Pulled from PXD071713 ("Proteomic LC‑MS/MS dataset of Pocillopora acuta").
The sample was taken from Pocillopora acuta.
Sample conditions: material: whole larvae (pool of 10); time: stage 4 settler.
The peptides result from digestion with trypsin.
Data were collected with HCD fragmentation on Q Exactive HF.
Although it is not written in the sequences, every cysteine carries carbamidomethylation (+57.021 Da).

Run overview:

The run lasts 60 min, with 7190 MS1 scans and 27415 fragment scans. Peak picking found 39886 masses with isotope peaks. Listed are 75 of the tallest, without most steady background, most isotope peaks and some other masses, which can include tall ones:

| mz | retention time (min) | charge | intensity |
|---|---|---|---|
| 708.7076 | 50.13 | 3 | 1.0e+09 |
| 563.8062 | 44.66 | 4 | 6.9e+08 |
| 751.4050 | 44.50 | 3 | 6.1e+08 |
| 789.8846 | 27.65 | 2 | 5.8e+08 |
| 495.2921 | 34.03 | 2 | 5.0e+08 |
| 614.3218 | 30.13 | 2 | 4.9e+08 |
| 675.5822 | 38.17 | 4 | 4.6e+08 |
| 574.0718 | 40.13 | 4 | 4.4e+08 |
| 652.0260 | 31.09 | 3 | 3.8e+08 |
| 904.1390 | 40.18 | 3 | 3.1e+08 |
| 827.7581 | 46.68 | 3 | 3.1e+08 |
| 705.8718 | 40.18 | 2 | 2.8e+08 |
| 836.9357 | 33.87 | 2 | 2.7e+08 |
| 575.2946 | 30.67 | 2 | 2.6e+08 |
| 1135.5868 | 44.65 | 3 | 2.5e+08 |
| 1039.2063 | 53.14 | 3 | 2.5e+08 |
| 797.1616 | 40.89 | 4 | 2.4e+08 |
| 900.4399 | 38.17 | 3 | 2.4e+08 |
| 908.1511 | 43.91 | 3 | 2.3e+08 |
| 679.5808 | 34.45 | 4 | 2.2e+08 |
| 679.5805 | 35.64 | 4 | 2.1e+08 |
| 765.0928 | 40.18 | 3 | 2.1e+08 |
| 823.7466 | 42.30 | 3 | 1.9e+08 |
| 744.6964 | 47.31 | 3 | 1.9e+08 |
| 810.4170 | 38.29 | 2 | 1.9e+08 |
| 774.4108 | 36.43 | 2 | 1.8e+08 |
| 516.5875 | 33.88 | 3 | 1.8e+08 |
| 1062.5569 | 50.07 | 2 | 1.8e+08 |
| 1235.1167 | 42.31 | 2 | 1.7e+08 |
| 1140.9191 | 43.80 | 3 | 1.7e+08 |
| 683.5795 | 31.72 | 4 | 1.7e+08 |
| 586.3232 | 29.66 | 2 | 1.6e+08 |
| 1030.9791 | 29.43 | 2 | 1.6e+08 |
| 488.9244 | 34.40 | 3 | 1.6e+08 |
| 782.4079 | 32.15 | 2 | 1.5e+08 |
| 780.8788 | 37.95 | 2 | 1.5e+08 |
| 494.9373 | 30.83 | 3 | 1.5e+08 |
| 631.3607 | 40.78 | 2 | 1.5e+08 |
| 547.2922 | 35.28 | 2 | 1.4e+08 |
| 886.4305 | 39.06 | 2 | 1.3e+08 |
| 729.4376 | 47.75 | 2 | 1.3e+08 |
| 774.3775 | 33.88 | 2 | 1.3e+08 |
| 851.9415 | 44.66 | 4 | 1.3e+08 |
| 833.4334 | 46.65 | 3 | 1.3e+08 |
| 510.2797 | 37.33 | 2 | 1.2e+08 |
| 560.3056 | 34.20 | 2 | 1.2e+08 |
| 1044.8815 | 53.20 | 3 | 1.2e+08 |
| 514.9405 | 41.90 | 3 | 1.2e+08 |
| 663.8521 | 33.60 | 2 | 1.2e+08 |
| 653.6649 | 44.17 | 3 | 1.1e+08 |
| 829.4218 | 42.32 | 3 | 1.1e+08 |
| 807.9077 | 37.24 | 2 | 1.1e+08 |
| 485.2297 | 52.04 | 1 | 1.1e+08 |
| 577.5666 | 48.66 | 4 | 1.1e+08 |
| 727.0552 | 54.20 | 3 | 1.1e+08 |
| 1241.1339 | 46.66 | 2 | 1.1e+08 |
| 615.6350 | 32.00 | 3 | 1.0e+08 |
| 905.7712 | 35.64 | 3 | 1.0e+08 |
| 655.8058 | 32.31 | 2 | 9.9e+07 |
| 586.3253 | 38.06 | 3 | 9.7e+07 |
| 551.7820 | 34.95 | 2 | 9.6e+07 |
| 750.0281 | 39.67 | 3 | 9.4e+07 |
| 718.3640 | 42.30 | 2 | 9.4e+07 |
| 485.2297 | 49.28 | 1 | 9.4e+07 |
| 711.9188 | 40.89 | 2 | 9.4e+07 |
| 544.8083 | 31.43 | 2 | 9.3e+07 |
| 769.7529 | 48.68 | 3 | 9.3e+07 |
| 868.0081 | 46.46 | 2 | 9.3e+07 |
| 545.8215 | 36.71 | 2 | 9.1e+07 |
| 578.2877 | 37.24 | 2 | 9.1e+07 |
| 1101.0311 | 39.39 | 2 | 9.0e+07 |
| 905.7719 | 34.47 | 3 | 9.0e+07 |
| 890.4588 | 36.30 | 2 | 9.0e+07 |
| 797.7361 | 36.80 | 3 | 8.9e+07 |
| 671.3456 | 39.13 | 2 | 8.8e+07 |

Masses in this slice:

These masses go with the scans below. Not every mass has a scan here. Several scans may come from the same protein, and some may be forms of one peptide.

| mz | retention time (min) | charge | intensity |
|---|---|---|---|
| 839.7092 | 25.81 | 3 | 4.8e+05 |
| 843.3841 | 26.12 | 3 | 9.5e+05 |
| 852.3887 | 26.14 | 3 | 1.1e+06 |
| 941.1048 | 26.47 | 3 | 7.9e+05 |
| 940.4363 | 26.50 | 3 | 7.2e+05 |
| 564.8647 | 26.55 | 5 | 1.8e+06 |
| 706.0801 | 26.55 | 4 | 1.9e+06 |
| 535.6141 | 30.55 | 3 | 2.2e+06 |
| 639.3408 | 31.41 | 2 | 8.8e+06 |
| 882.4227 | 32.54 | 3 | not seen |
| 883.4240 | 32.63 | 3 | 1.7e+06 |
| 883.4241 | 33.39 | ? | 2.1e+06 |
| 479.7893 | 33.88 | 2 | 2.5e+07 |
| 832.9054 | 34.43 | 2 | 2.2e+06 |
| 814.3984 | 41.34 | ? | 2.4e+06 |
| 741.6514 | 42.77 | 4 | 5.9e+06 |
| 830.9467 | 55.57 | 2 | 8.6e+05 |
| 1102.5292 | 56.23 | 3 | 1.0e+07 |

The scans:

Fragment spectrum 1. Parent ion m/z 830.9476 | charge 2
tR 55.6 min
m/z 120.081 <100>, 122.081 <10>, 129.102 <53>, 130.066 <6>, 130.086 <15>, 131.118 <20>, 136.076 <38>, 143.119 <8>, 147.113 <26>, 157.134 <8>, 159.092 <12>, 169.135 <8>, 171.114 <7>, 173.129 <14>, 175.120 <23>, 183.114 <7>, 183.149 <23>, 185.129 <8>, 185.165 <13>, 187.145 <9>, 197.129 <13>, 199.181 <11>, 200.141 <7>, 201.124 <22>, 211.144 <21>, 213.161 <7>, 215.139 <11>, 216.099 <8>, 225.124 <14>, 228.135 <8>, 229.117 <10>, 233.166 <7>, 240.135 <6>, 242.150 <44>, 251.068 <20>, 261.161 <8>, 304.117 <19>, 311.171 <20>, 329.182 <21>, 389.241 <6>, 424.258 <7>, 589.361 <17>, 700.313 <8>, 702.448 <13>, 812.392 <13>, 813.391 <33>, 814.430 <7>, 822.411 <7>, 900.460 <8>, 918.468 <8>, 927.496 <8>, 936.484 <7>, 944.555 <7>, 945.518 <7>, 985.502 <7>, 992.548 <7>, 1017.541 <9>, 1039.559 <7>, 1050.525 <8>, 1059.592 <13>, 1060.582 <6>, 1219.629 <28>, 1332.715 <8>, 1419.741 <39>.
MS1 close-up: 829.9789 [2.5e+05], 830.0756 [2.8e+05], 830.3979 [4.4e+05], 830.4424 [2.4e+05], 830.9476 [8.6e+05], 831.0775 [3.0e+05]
Interpretation: LQSICDEILSLLEK
Match confidence: confident, 99%
Explained peaks: y1-H2O = 129.102, y1-NH3 = 130.086, y1 = 147.113, b2-NH3 = 225.124, b2 = 242.150, b3-H2O = 311.171, b3 = 329.182, y3 = 389.241, b4-H2O = 424.258, y5 = 589.361, y6 = 702.448, y8 = 944.555, y9 = 1059.592, y10 = 1219.629, y11 = 1332.715, y12 = 1419.741

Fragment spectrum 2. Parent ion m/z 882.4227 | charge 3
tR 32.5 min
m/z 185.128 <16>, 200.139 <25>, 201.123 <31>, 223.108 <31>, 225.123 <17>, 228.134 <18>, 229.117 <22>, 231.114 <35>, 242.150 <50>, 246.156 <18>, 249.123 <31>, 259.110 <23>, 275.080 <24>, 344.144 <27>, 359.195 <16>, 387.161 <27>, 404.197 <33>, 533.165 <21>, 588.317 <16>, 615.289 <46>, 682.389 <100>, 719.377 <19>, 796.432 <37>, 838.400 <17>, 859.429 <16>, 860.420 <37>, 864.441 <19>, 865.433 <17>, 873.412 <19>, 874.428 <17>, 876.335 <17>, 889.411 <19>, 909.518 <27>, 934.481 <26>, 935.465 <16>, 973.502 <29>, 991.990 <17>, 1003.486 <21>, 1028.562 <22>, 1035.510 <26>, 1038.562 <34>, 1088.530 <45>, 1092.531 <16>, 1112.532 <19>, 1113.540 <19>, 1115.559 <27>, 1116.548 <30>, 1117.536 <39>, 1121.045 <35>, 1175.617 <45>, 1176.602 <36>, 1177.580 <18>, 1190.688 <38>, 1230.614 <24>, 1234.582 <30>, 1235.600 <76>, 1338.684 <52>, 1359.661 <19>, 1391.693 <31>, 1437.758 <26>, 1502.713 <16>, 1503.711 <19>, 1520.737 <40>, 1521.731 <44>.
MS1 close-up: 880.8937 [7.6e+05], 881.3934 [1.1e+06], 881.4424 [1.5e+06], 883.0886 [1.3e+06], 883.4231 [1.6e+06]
Interpretation: EFQGNSDSETIVYHELNPPIEAR
Match confidence: confident, 99%
Explained peaks: y2 = 246.156, a2 = 249.123, b2-H2O = 259.110, int(QGNS) = 387.161, y10(2+) = 588.317, y6 = 682.389, y12(2+) = 719.377, y7 = 796.432, y8 = 909.518, y16(2+) = 934.481, y17(2+) = 991.990, y18(2+) = 1035.510, y9 = 1038.562, y19(2+) = 1092.531, y20-NH3(2+) = 1112.532, y20(2+) = 1121.045, y10 = 1175.617, y11 = 1338.684, y12 = 1437.758

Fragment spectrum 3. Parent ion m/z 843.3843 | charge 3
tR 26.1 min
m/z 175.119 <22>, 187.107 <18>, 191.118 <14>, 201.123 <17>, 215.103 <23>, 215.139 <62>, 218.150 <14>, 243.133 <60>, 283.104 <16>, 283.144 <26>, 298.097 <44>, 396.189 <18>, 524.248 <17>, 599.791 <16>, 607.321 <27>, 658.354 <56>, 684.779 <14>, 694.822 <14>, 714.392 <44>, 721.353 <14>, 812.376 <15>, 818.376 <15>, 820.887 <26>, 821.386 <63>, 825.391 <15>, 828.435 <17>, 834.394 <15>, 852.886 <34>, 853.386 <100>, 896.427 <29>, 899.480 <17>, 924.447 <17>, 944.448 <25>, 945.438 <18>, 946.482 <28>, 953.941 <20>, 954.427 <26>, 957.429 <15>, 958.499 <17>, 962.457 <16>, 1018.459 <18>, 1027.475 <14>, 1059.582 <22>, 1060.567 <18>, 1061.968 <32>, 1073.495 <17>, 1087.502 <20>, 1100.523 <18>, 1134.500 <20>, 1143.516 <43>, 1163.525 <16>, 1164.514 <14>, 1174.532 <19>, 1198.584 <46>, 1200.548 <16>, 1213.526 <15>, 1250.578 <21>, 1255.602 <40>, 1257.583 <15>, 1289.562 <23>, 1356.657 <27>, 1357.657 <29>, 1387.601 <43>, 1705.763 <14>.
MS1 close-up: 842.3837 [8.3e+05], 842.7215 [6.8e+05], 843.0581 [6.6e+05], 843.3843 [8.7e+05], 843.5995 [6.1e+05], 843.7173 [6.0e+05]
Interpretation: LEYSEDGVTFHYYHEPGQSAAK
Match confidence: possible, 50%
Lower-ranked matches: IEYSEDGVTFHYYHEPGQSAAK [possible, 50%]
Explained peaks (first sequence): y2-NH3 = 201.123, a2 = 215.139, y2 = 218.150, b2 = 243.133, y7 = 658.354, y14(2+) = 818.376, y16(2+) = 896.427, y9 = 924.447, y17-NH3(2+) = 945.438, y17(2+) = 953.941, y18(2+) = 1018.459, y19(2+) = 1061.968, y10 = 1087.502, y20-H2O(2+) = 1134.500, y20(2+) = 1143.516, y11 = 1250.578

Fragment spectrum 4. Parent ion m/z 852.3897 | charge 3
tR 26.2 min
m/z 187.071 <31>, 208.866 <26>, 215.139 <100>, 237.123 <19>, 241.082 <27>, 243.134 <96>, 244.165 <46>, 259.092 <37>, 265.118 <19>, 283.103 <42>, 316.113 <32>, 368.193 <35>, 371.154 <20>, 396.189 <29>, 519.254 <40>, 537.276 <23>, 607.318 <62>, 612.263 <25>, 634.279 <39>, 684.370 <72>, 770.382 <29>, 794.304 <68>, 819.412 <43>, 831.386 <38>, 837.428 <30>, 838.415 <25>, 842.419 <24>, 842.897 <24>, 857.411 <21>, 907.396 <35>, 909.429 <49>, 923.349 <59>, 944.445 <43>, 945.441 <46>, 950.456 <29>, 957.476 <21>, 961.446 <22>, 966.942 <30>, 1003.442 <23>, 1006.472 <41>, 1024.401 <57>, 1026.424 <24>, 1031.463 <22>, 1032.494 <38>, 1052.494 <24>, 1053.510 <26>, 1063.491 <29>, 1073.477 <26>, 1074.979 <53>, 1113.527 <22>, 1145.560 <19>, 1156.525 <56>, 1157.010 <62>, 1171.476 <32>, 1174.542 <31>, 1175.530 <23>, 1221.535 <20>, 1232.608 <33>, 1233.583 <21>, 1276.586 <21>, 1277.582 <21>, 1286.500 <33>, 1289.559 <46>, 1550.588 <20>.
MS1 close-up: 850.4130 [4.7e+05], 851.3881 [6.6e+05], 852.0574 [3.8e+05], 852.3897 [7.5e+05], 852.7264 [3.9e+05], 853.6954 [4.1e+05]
Interpretation: LEYSEDGVTFHYYHEPGQSAPK isolated at M+1
Match confidence: confident, 99%
Explained peaks: a2 = 215.139, b2 = 243.134, y2 = 244.165, y7 = 684.370, y14(2+) = 831.386, y16(2+) = 909.429, y9 = 950.456, y17(2+) = 966.942, y18(2+) = 1031.463, y19(2+) = 1074.979, y10 = 1113.527, y11 = 1276.586, y11 isotope = 1277.582

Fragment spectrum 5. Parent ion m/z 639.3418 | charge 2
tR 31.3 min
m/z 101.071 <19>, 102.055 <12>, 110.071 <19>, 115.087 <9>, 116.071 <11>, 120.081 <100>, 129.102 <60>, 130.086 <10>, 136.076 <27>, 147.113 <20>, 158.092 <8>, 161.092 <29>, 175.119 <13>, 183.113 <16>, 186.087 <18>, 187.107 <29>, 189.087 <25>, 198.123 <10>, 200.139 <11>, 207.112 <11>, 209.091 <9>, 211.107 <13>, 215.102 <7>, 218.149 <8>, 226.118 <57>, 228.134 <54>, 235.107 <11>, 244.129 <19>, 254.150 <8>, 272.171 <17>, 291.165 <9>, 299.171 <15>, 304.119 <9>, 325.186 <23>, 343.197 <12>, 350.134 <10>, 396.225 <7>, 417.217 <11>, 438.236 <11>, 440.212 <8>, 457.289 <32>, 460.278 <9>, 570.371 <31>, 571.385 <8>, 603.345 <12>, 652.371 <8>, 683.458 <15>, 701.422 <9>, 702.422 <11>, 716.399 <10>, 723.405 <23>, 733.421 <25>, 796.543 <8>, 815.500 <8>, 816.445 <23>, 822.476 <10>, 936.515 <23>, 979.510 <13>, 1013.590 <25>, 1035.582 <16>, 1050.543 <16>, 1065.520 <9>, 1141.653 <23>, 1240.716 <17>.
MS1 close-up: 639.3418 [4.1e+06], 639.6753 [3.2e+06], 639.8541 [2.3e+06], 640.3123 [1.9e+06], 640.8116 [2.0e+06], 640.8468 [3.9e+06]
Interpretation: LNAYDAAVEIAK
Match confidence: confident, 99%
Explained peaks: imm(E) = 102.055, y1-H2O = 129.102, y1-NH3 = 130.086, imm(Y) = 136.076, y1 = 147.113, a2 = 200.139, b2-NH3 = 211.107, y2 = 218.149, b2 = 228.134, b3 = 299.171, y4 = 460.278, y7 = 701.422, y8 = 816.445, y9 = 979.510, y10 = 1050.543

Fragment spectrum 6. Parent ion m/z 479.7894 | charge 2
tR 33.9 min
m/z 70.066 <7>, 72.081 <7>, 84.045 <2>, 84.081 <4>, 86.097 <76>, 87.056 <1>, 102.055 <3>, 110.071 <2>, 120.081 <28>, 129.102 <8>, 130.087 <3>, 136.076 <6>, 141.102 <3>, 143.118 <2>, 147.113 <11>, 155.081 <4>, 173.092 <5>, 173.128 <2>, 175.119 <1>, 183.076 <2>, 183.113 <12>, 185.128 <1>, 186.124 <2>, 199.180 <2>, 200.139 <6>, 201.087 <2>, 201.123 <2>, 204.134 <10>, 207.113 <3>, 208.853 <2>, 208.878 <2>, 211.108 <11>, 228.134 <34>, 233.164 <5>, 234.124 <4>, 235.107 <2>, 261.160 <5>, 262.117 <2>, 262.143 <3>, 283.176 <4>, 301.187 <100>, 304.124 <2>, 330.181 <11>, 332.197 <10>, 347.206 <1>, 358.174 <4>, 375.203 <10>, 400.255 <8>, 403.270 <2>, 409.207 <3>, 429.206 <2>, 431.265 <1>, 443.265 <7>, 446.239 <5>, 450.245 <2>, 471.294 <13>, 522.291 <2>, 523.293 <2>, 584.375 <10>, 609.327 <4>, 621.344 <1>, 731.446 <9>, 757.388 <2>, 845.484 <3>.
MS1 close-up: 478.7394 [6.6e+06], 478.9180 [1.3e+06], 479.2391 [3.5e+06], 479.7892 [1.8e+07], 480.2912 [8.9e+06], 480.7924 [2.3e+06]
Interpretation: LNFLAVPGK
Match confidence: confident, 99%
Explained peaks: imm(P) = 70.066, imm(V) = 72.081, imm(K-NH3) = 84.081, imm(L/I) = 86.097, imm(N) = 87.056, imm(F) = 120.081, y1-H2O = 129.102, y1-NH3 = 130.087, y1 = 147.113, int(PG) = 155.081, int(LA) = 185.128, y2-H2O = 186.124, a2 = 200.139, y2 = 204.134, b2-NH3 = 211.108, b2 = 228.134, int(FL-CO) = 233.164, int(NF-CO) = 234.124, int(FL) = 261.160, int(NF) = 262.117, y3-H2O = 283.176, y3 = 301.187, int(FLA) = 332.197, a3 = 347.206, b3-NH3 = 358.174, b3 = 375.203, y4 = 400.255, int(FLAV) = 431.265, int(NFLA) = 446.239, y5 = 471.294, y6 = 584.375, y7 = 731.446, y8 = 845.484

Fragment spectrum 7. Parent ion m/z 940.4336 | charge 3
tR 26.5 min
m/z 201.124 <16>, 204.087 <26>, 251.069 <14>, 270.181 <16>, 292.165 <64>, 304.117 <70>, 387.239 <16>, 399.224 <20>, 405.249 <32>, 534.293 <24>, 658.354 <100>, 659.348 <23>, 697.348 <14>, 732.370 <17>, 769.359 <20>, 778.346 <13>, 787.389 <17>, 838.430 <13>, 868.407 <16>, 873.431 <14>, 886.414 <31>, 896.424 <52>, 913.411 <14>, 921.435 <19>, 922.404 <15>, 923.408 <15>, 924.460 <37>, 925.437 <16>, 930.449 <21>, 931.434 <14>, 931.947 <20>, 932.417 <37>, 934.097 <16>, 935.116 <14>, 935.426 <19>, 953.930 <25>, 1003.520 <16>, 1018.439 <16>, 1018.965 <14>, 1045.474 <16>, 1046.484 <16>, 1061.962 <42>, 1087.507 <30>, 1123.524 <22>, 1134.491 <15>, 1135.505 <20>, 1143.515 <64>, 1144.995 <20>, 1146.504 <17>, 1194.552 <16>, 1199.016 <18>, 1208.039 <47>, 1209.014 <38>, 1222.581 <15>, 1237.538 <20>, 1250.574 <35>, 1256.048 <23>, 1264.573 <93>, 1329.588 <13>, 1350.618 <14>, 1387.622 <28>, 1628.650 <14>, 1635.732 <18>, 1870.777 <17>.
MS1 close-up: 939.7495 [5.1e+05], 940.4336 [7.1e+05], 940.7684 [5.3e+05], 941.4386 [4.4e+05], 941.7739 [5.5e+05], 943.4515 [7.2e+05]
Interpretation: YKIEYSEDGVTFHYYHEPGQSAAK
Match confidence: possible, 50%
Lower-ranked matches: YKLEYSEDGVTFHYYHEPGQSAAK [possible, 50%]
Explained peaks (first sequence): y2-NH3 = 201.124, b2 = 292.165, b3-H2O = 387.239, b3 = 405.249, b4 = 534.293, y7 = 658.354, b5 = 697.348, y8 = 787.389, y16(2+) = 896.424, y9 = 924.460, y17(2+) = 953.930, y19(2+) = 1061.962, y10 = 1087.507, y20-H2O(2+) = 1134.491, y20(2+) = 1143.515, y21-H2O(2+) = 1199.016, y21(2+) = 1208.039, y11 = 1250.574, y22-NH3(2+) = 1256.048, y22(2+) = 1264.573, y12 = 1387.622, y14 = 1635.732

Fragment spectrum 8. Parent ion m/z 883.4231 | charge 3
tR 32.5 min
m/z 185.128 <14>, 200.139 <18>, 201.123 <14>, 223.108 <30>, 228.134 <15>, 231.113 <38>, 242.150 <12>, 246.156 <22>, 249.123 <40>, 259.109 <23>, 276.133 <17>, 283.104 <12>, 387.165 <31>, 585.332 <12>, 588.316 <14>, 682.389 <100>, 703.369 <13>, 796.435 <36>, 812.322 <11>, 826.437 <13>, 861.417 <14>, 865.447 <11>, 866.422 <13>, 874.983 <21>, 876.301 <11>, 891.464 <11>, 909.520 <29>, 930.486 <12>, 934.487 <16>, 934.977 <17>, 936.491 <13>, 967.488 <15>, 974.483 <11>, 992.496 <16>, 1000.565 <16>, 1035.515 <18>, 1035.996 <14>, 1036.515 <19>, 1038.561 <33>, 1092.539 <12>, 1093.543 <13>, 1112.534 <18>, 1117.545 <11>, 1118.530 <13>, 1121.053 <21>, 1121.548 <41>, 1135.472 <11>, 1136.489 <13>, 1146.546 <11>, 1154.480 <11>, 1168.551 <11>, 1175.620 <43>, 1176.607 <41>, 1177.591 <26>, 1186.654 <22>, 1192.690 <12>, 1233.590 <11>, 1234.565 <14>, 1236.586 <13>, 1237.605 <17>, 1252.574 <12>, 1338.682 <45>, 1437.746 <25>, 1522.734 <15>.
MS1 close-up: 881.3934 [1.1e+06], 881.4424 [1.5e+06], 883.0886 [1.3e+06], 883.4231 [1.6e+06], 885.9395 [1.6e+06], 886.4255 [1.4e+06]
Interpretation: EFQGNSDSETIVYHELNPPIEAR isolated at M+3
Match confidence: confident, 98%
Explained peaks: int(LN-CO) = 200.139, int(LN) = 228.134, y2 = 246.156, a2 = 249.123, b2-H2O = 259.109, int(FQ) = 276.133, b3-H2O = 387.165, y5 = 585.332, y10(2+) = 588.316, y6 = 682.389, y7 = 796.435, y14(2+) = 826.437, y8 = 909.520, y16(2+) = 934.487, y18(2+) = 1035.515, y9 = 1038.561, y19(2+) = 1092.539, y20-NH3(2+) = 1112.534, y20(2+) = 1121.053, y20(2+) isotope = 1121.548, y10 = 1175.620, y11 = 1338.682, y12 = 1437.746

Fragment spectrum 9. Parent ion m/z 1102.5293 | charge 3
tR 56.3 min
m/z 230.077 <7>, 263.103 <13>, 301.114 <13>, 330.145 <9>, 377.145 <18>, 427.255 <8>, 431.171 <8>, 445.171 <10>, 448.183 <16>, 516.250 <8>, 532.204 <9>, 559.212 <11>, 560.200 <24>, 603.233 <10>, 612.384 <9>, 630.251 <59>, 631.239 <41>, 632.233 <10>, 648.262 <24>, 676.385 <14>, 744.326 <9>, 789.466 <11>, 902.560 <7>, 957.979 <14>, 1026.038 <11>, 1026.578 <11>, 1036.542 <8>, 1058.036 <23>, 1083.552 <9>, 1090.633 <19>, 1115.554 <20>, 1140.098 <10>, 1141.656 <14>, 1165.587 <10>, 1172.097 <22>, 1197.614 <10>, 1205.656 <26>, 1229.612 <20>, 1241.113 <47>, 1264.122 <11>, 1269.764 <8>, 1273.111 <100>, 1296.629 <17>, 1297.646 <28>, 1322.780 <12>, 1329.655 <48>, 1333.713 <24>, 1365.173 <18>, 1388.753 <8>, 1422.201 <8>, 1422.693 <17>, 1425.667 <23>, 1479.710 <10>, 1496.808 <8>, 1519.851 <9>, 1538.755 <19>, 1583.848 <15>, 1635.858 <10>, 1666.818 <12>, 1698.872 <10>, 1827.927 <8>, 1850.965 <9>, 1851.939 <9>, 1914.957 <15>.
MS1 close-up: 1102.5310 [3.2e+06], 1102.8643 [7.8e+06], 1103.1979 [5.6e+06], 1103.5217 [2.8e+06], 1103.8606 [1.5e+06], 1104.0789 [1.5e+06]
Interpretation: EAFDNAISDLDSLSEDSYKDSTLIM[+15.9949]QLLR
Match confidence: confident, 99%
Explained peaks: int(DN) = 230.077, int(FD) = 263.103, int(DNA) = 301.114, b3-H2O = 330.145, int(FDN) = 377.145, b4-H2O = 445.171, int(AFDN) = 448.183, b5-H2O = 559.212, b5-NH3 = 560.200, y5-CH4SO = 612.384, b6-H2O = 630.251, b6-NH3 = 631.239, b6 = 648.262, y5 = 676.385, b7-NH3 = 744.326, y6 = 789.466, y7 = 902.560, y16(2+) = 957.979, y18-CH4SO(2+) = 1026.038, y18(2+) = 1058.036, y19-CH4SO(2+) = 1083.552, y9 = 1090.633, y19(2+) = 1115.554, y20-CH4SO(2+) = 1140.098, y10-CH4SO = 1141.656, y20(2+) = 1172.097, y21-CH4SO(2+) = 1197.614, y10 = 1205.656, y21(2+) = 1229.612, y22-H2O(2+) = 1264.122, y22(2+) = 1273.111, y23(2+) = 1329.655, y24(2+) = 1365.173, y25(2+) = 1422.201, y25(2+) isotope = 1422.693, y26(2+) = 1479.710, y12 = 1496.808, y13-CH4SO = 1519.851, y13 = 1583.848, y14 = 1698.872, y15 = 1827.927, y16 = 1914.957

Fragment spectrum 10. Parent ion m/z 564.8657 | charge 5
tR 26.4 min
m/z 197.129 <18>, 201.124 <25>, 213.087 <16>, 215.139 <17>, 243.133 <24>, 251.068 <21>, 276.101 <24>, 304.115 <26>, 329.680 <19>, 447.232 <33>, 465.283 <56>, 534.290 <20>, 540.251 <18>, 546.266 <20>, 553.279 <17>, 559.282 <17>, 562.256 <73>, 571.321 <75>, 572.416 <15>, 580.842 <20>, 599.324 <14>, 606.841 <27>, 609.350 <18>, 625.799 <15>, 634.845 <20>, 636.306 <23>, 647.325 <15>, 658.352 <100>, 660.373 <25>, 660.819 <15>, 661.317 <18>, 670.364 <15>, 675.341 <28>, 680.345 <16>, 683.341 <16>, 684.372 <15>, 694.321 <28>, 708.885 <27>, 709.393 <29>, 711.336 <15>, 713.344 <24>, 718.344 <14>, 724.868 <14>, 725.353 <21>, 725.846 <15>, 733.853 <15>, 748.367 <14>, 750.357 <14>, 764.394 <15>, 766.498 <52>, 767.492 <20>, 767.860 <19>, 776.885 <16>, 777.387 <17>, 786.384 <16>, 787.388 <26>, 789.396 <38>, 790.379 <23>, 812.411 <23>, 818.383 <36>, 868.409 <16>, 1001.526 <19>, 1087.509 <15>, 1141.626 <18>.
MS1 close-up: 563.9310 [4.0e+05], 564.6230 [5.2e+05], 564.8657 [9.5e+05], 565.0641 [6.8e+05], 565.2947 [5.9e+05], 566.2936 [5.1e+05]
Interpretation: YKIEYSEDGVTFHYYHEPGQSAAK isolated at M+1
Match confidence: possible, 45%
Lower-ranked matches: YKLEYSEDGVTFHYYHEPGQSAAK isolated at M+1 [possible, 45%]
Explained peaks (first sequence): y2-NH3 = 201.124, y7(2+) = 329.680, b4 = 534.290, y11(2+) = 625.799, y17(3+) = 636.306, y7 = 658.352, y12(2+) = 694.321, y13(2+) = 767.860, y8 = 787.388, y14(2+) = 818.383, y10 = 1087.509

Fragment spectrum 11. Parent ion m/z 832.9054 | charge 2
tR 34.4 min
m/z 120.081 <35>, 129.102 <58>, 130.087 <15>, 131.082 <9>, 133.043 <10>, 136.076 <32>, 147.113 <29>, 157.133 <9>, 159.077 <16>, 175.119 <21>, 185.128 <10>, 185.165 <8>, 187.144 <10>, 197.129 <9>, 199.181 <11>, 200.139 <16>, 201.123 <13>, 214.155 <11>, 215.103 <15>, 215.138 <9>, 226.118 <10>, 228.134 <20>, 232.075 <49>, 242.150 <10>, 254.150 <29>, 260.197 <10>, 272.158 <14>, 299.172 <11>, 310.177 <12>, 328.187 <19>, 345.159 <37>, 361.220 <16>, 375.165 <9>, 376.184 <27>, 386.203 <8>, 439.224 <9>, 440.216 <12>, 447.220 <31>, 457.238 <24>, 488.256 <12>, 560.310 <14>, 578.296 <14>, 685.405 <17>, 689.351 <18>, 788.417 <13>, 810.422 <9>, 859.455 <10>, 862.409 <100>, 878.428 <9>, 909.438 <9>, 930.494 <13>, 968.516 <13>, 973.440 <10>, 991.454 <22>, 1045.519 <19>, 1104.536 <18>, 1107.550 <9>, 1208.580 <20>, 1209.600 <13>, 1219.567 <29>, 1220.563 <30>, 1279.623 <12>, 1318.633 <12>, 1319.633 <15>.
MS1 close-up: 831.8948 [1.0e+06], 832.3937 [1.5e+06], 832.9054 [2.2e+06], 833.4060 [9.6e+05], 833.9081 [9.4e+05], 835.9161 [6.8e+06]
Interpretation: SALNAYDAAVEIAKDN
Match confidence: confident, 99%
Explained peaks: a2 = 131.082, imm(Y) = 136.076, b2 = 159.077, int(AAV) = 242.150, b3-H2O = 254.150, b3 = 272.158, int(ALN) = 299.172, y3 = 376.184, b4 = 386.203, b5-H2O = 439.224, b5-NH3 = 440.216, y4 = 447.220, b5 = 457.238, y5 = 560.310, y6 = 689.351, y7 = 788.417, y8 = 859.455, y9 = 930.494, y10 = 1045.519, y11 = 1208.580, y12 = 1279.623

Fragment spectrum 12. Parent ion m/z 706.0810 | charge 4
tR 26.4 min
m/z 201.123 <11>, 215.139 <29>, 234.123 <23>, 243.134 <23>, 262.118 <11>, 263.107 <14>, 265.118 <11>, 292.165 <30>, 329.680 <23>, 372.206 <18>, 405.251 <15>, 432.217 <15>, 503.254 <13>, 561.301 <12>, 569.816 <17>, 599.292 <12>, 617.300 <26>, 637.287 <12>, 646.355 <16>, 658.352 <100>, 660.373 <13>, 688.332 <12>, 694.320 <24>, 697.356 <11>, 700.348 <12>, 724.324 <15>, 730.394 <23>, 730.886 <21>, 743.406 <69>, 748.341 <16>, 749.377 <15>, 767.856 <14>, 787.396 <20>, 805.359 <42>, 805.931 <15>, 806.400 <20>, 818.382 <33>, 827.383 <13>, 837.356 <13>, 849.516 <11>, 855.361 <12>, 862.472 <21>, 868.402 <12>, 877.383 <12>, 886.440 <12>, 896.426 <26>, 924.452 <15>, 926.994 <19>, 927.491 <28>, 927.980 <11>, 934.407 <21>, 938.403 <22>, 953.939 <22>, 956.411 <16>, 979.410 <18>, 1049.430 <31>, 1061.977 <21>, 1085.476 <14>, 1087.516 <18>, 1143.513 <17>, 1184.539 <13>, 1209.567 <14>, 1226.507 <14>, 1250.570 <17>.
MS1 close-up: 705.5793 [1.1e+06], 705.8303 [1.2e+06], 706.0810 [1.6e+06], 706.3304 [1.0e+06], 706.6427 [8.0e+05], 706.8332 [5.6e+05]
Interpretation: YKIEYSEDGVTFHYYHEPGQSAAK isolated at M+2
Match confidence: possible, 50%
Lower-ranked matches: YKLEYSEDGVTFHYYHEPGQSAAK isolated at M+2 [possible, 50%]
Explained peaks (first sequence): y2-NH3 = 201.123, b2 = 292.165, y7(2+) = 329.680, b3 = 405.251, y6 = 561.301, y7 = 658.352, y12(2+) = 694.320, b5 = 697.356, y13(2+) = 767.856, y8 = 787.396, y14(2+) = 818.382, y16(2+) = 896.426, y9 = 924.452, y17(2+) = 953.939, y19(2+) = 1061.977, b9 = 1085.476, y10 = 1087.516, y20(2+) = 1143.513, b10 = 1184.539, y11 = 1250.570

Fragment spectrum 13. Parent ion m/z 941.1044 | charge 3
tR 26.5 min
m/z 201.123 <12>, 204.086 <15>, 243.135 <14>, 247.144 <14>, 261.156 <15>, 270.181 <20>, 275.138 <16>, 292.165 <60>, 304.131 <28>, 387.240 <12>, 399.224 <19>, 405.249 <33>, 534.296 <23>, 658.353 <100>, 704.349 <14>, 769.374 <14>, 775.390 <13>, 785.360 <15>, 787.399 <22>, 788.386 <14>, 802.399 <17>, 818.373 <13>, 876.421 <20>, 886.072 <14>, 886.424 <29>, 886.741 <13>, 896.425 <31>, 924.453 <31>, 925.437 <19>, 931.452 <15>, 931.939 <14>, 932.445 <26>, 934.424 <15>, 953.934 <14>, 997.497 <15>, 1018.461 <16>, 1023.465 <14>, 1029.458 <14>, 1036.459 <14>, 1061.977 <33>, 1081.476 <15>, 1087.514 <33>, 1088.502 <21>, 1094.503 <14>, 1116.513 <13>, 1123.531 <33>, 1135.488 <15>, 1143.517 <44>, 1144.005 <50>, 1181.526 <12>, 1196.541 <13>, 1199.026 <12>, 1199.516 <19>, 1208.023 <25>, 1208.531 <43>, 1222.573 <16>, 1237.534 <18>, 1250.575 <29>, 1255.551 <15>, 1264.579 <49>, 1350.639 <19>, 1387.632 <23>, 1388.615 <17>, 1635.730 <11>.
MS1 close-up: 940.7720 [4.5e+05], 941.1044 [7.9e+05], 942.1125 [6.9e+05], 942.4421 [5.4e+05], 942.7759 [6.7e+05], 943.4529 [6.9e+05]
Interpretation: YKIEYSEDGVTFHYYHEPGQSAAK isolated at M+2
Match confidence: possible, 50%
Lower-ranked matches: YKLEYSEDGVTFHYYHEPGQSAAK isolated at M+2 [possible, 50%]
Explained peaks (first sequence): y2-NH3 = 201.123, int(IE) = 243.135, b2-NH3 = 275.138, b2 = 292.165, b3-H2O = 387.240, b3 = 405.249, b4 = 534.296, y7 = 658.353, y8-H2O = 769.374, b13(2+) = 785.360, y8 = 787.399, y14(2+) = 818.373, y16(2+) = 896.425, y9 = 924.453, parent-H2O(3+) = 934.424, y17(2+) = 953.934, y18(2+) = 1018.461, y19(2+) = 1061.977, b17(2+) = 1081.476, y10 = 1087.514, y20(2+) = 1143.517, y21-H2O(2+) = 1199.026, y21-NH3(2+) = 1199.516, y21(2+) = 1208.023, y21(2+) isotope = 1208.531, y11 = 1250.575, y22-H2O(2+) = 1255.551, y22(2+) = 1264.579, y12 = 1387.632, y14 = 1635.730

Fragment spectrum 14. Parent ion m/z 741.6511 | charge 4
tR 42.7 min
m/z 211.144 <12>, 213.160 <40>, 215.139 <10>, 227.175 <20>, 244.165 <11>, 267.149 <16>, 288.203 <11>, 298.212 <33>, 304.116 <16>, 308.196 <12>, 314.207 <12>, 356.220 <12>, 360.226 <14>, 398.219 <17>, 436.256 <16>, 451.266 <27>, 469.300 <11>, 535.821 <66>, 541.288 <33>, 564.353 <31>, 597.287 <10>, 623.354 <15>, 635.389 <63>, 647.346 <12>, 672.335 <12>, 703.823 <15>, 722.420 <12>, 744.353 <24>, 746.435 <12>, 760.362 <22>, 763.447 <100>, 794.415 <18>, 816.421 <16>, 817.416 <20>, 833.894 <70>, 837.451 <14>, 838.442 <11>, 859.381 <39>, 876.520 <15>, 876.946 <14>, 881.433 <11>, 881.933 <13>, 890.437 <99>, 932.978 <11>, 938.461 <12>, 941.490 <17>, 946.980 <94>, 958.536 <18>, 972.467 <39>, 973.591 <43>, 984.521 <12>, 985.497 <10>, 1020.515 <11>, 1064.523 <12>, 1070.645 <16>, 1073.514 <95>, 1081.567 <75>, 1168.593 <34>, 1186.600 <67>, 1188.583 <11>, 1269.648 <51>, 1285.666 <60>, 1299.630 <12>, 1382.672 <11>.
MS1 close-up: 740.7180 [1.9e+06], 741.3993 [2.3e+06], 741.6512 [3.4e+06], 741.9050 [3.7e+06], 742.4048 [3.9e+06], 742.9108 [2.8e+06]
Interpretation: IFHGNTDSNTIVTHELLPPIQALYIR isolated at M+1
Match confidence: possible, 45%
Lower-ranked matches: LFHGNTDSNTIVTHELLPPIQALYIR isolated at M+1 [possible, 45%]
Explained peaks (first sequence): int(LP) = 211.144, int(IV) = 213.160, int(TI) = 215.139, int(LL) = 227.175, y2 = 288.203, int(TDS) = 304.116, int(LPP) = 308.196, int(TIV) = 314.207, int(ELL) = 356.220, b3 = 398.219, int(PPIQ) = 436.256, y3 = 451.266, y9(2+) = 535.821, y4 = 564.353, y5 = 635.389, b14-H2O(2+) = 760.362, y6 = 763.447, b15(2+) = 833.894, b16-H2O(2+) = 881.433, b16-NH3(2+) = 881.933, b16(2+) = 890.437, b17-NH3(2+) = 938.461, b17(2+) = 946.980, y8 = 973.591, y9 = 1070.645, b12 = 1299.630, b13-H2O = 1382.672

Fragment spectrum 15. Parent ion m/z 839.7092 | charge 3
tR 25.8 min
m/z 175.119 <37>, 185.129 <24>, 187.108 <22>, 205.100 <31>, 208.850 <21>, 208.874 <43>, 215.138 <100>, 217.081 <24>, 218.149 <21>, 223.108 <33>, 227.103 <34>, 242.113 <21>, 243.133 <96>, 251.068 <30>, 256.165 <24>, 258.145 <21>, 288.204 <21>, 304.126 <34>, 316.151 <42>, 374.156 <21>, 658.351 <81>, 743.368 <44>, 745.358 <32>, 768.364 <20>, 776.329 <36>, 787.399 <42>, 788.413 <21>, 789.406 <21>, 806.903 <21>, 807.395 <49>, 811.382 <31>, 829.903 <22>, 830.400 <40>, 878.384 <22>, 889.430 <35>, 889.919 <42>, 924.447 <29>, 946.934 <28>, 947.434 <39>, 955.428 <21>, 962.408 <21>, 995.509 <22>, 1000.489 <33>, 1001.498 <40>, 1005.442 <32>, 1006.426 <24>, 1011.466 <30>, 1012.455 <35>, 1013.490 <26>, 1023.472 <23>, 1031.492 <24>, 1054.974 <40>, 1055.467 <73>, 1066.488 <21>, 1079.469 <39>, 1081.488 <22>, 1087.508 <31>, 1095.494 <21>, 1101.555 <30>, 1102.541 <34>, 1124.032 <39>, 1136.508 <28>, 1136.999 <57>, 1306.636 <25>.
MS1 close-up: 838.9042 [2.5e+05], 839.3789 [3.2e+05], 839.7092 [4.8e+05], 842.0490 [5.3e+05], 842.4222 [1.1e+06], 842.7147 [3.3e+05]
Interpretation: LEYSEDGVSFHYYHEPGQSAAK isolated at M+3
Match confidence: confident, 99%
Explained peaks: a2 = 215.138, y2 = 218.149, b2 = 243.133, y7 = 658.351, y8 = 787.399, y14(2+) = 811.382, y16(2+) = 889.430, y9 = 924.447, y17(2+) = 946.934, y17(2+) isotope = 947.434, b9-H2O = 962.408, y18(2+) = 1011.466, y19(2+) = 1054.974, y19(2+) isotope = 1055.467, y10 = 1087.508, y20(2+) = 1136.508

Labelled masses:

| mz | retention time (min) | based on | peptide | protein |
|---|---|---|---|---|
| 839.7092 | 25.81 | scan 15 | LEYSEDGVSFHYYHEPGQSAAK isolated at M+3 | Uncharacterized protein (A0A3M6TW66) |
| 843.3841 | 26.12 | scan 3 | LEYSEDGVTFHYYHEPGQSAAK (I or L uncertain) | Uncharacterized protein (A0A3M6TW66) |
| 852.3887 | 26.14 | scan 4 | LEYSEDGVTFHYYHEPGQSAPK isolated at M+1 | Uncharacterized protein (A0A3M6TW66) |
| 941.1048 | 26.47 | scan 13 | YKIEYSEDGVTFHYYHEPGQSAAK isolated at M+2 (I or L uncertain) | Uncharacterized protein (A0A3M6TW66) |
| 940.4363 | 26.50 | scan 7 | YKIEYSEDGVTFHYYHEPGQSAAK (I or L uncertain) | Uncharacterized protein (A0A3M6TW66) |
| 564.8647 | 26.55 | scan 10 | YKIEYSEDGVTFHYYHEPGQSAAK isolated at M+1 (I or L uncertain) | Uncharacterized protein (A0A3M6TW66) |
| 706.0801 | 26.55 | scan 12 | YKIEYSEDGVTFHYYHEPGQSAAK isolated at M+2 (I or L uncertain) | Uncharacterized protein (A0A3M6TW66) |
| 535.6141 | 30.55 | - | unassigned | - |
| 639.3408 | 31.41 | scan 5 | LNAYDAAVEIAK | 14-3-3 domain-containing protein (A0A3M6TIB6) |
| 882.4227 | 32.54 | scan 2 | EFQGNSDSETIVYHELNPPIEAR | Uncharacterized protein (A0A3M6TW66) |
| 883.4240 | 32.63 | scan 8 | EFQGNSDSETIVYHELNPPIEAR isolated at M+3 | Uncharacterized protein (A0A3M6TW66) |
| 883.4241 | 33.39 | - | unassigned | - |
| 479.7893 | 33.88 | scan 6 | LNFLAVPGK | Uncharacterized protein (A0A3M6TW66) |
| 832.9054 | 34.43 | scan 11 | SALNAYDAAVEIAKDN | 14-3-3 domain-containing protein (A0A3M6TIB6) |
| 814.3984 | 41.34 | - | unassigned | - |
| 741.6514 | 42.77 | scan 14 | IFHGNTDSNTIVTHELLPPIQALYIR isolated at M+1 (I or L uncertain) | Uncharacterized protein (A0A3M6TW66) |
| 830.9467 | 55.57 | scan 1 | LQSICDEILSLLEK | 14-3-3 domain-containing protein (A0A3M6TIB6) |
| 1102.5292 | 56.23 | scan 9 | EAFDNAISDLDSLSEDSYKDSTLIM[+15.9949]QLLR | 14-3-3 domain-containing protein (A0A3M6TIB6) |

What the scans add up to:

- Scans 1, 5, 9 and 11: 4 peptides of 14-3-3 domain-containing protein (pdam_00013984, A0A3M6TIB6, Pocillopora damicornis). These scans cover residues 100-113, 154-169 and 204-232 of its 261 residues.
- Scans 2, 3, 4, 6, 7, 8, 10, 12, 13, 14 and 15: 7 peptides of Uncharacterized protein (pdam_00010603, A0A3M6TW66, Pocillopora damicornis). These scans cover residues 468-490, 601-648, 703-711, 911-932 and 1049-1072 of its 2052 residues.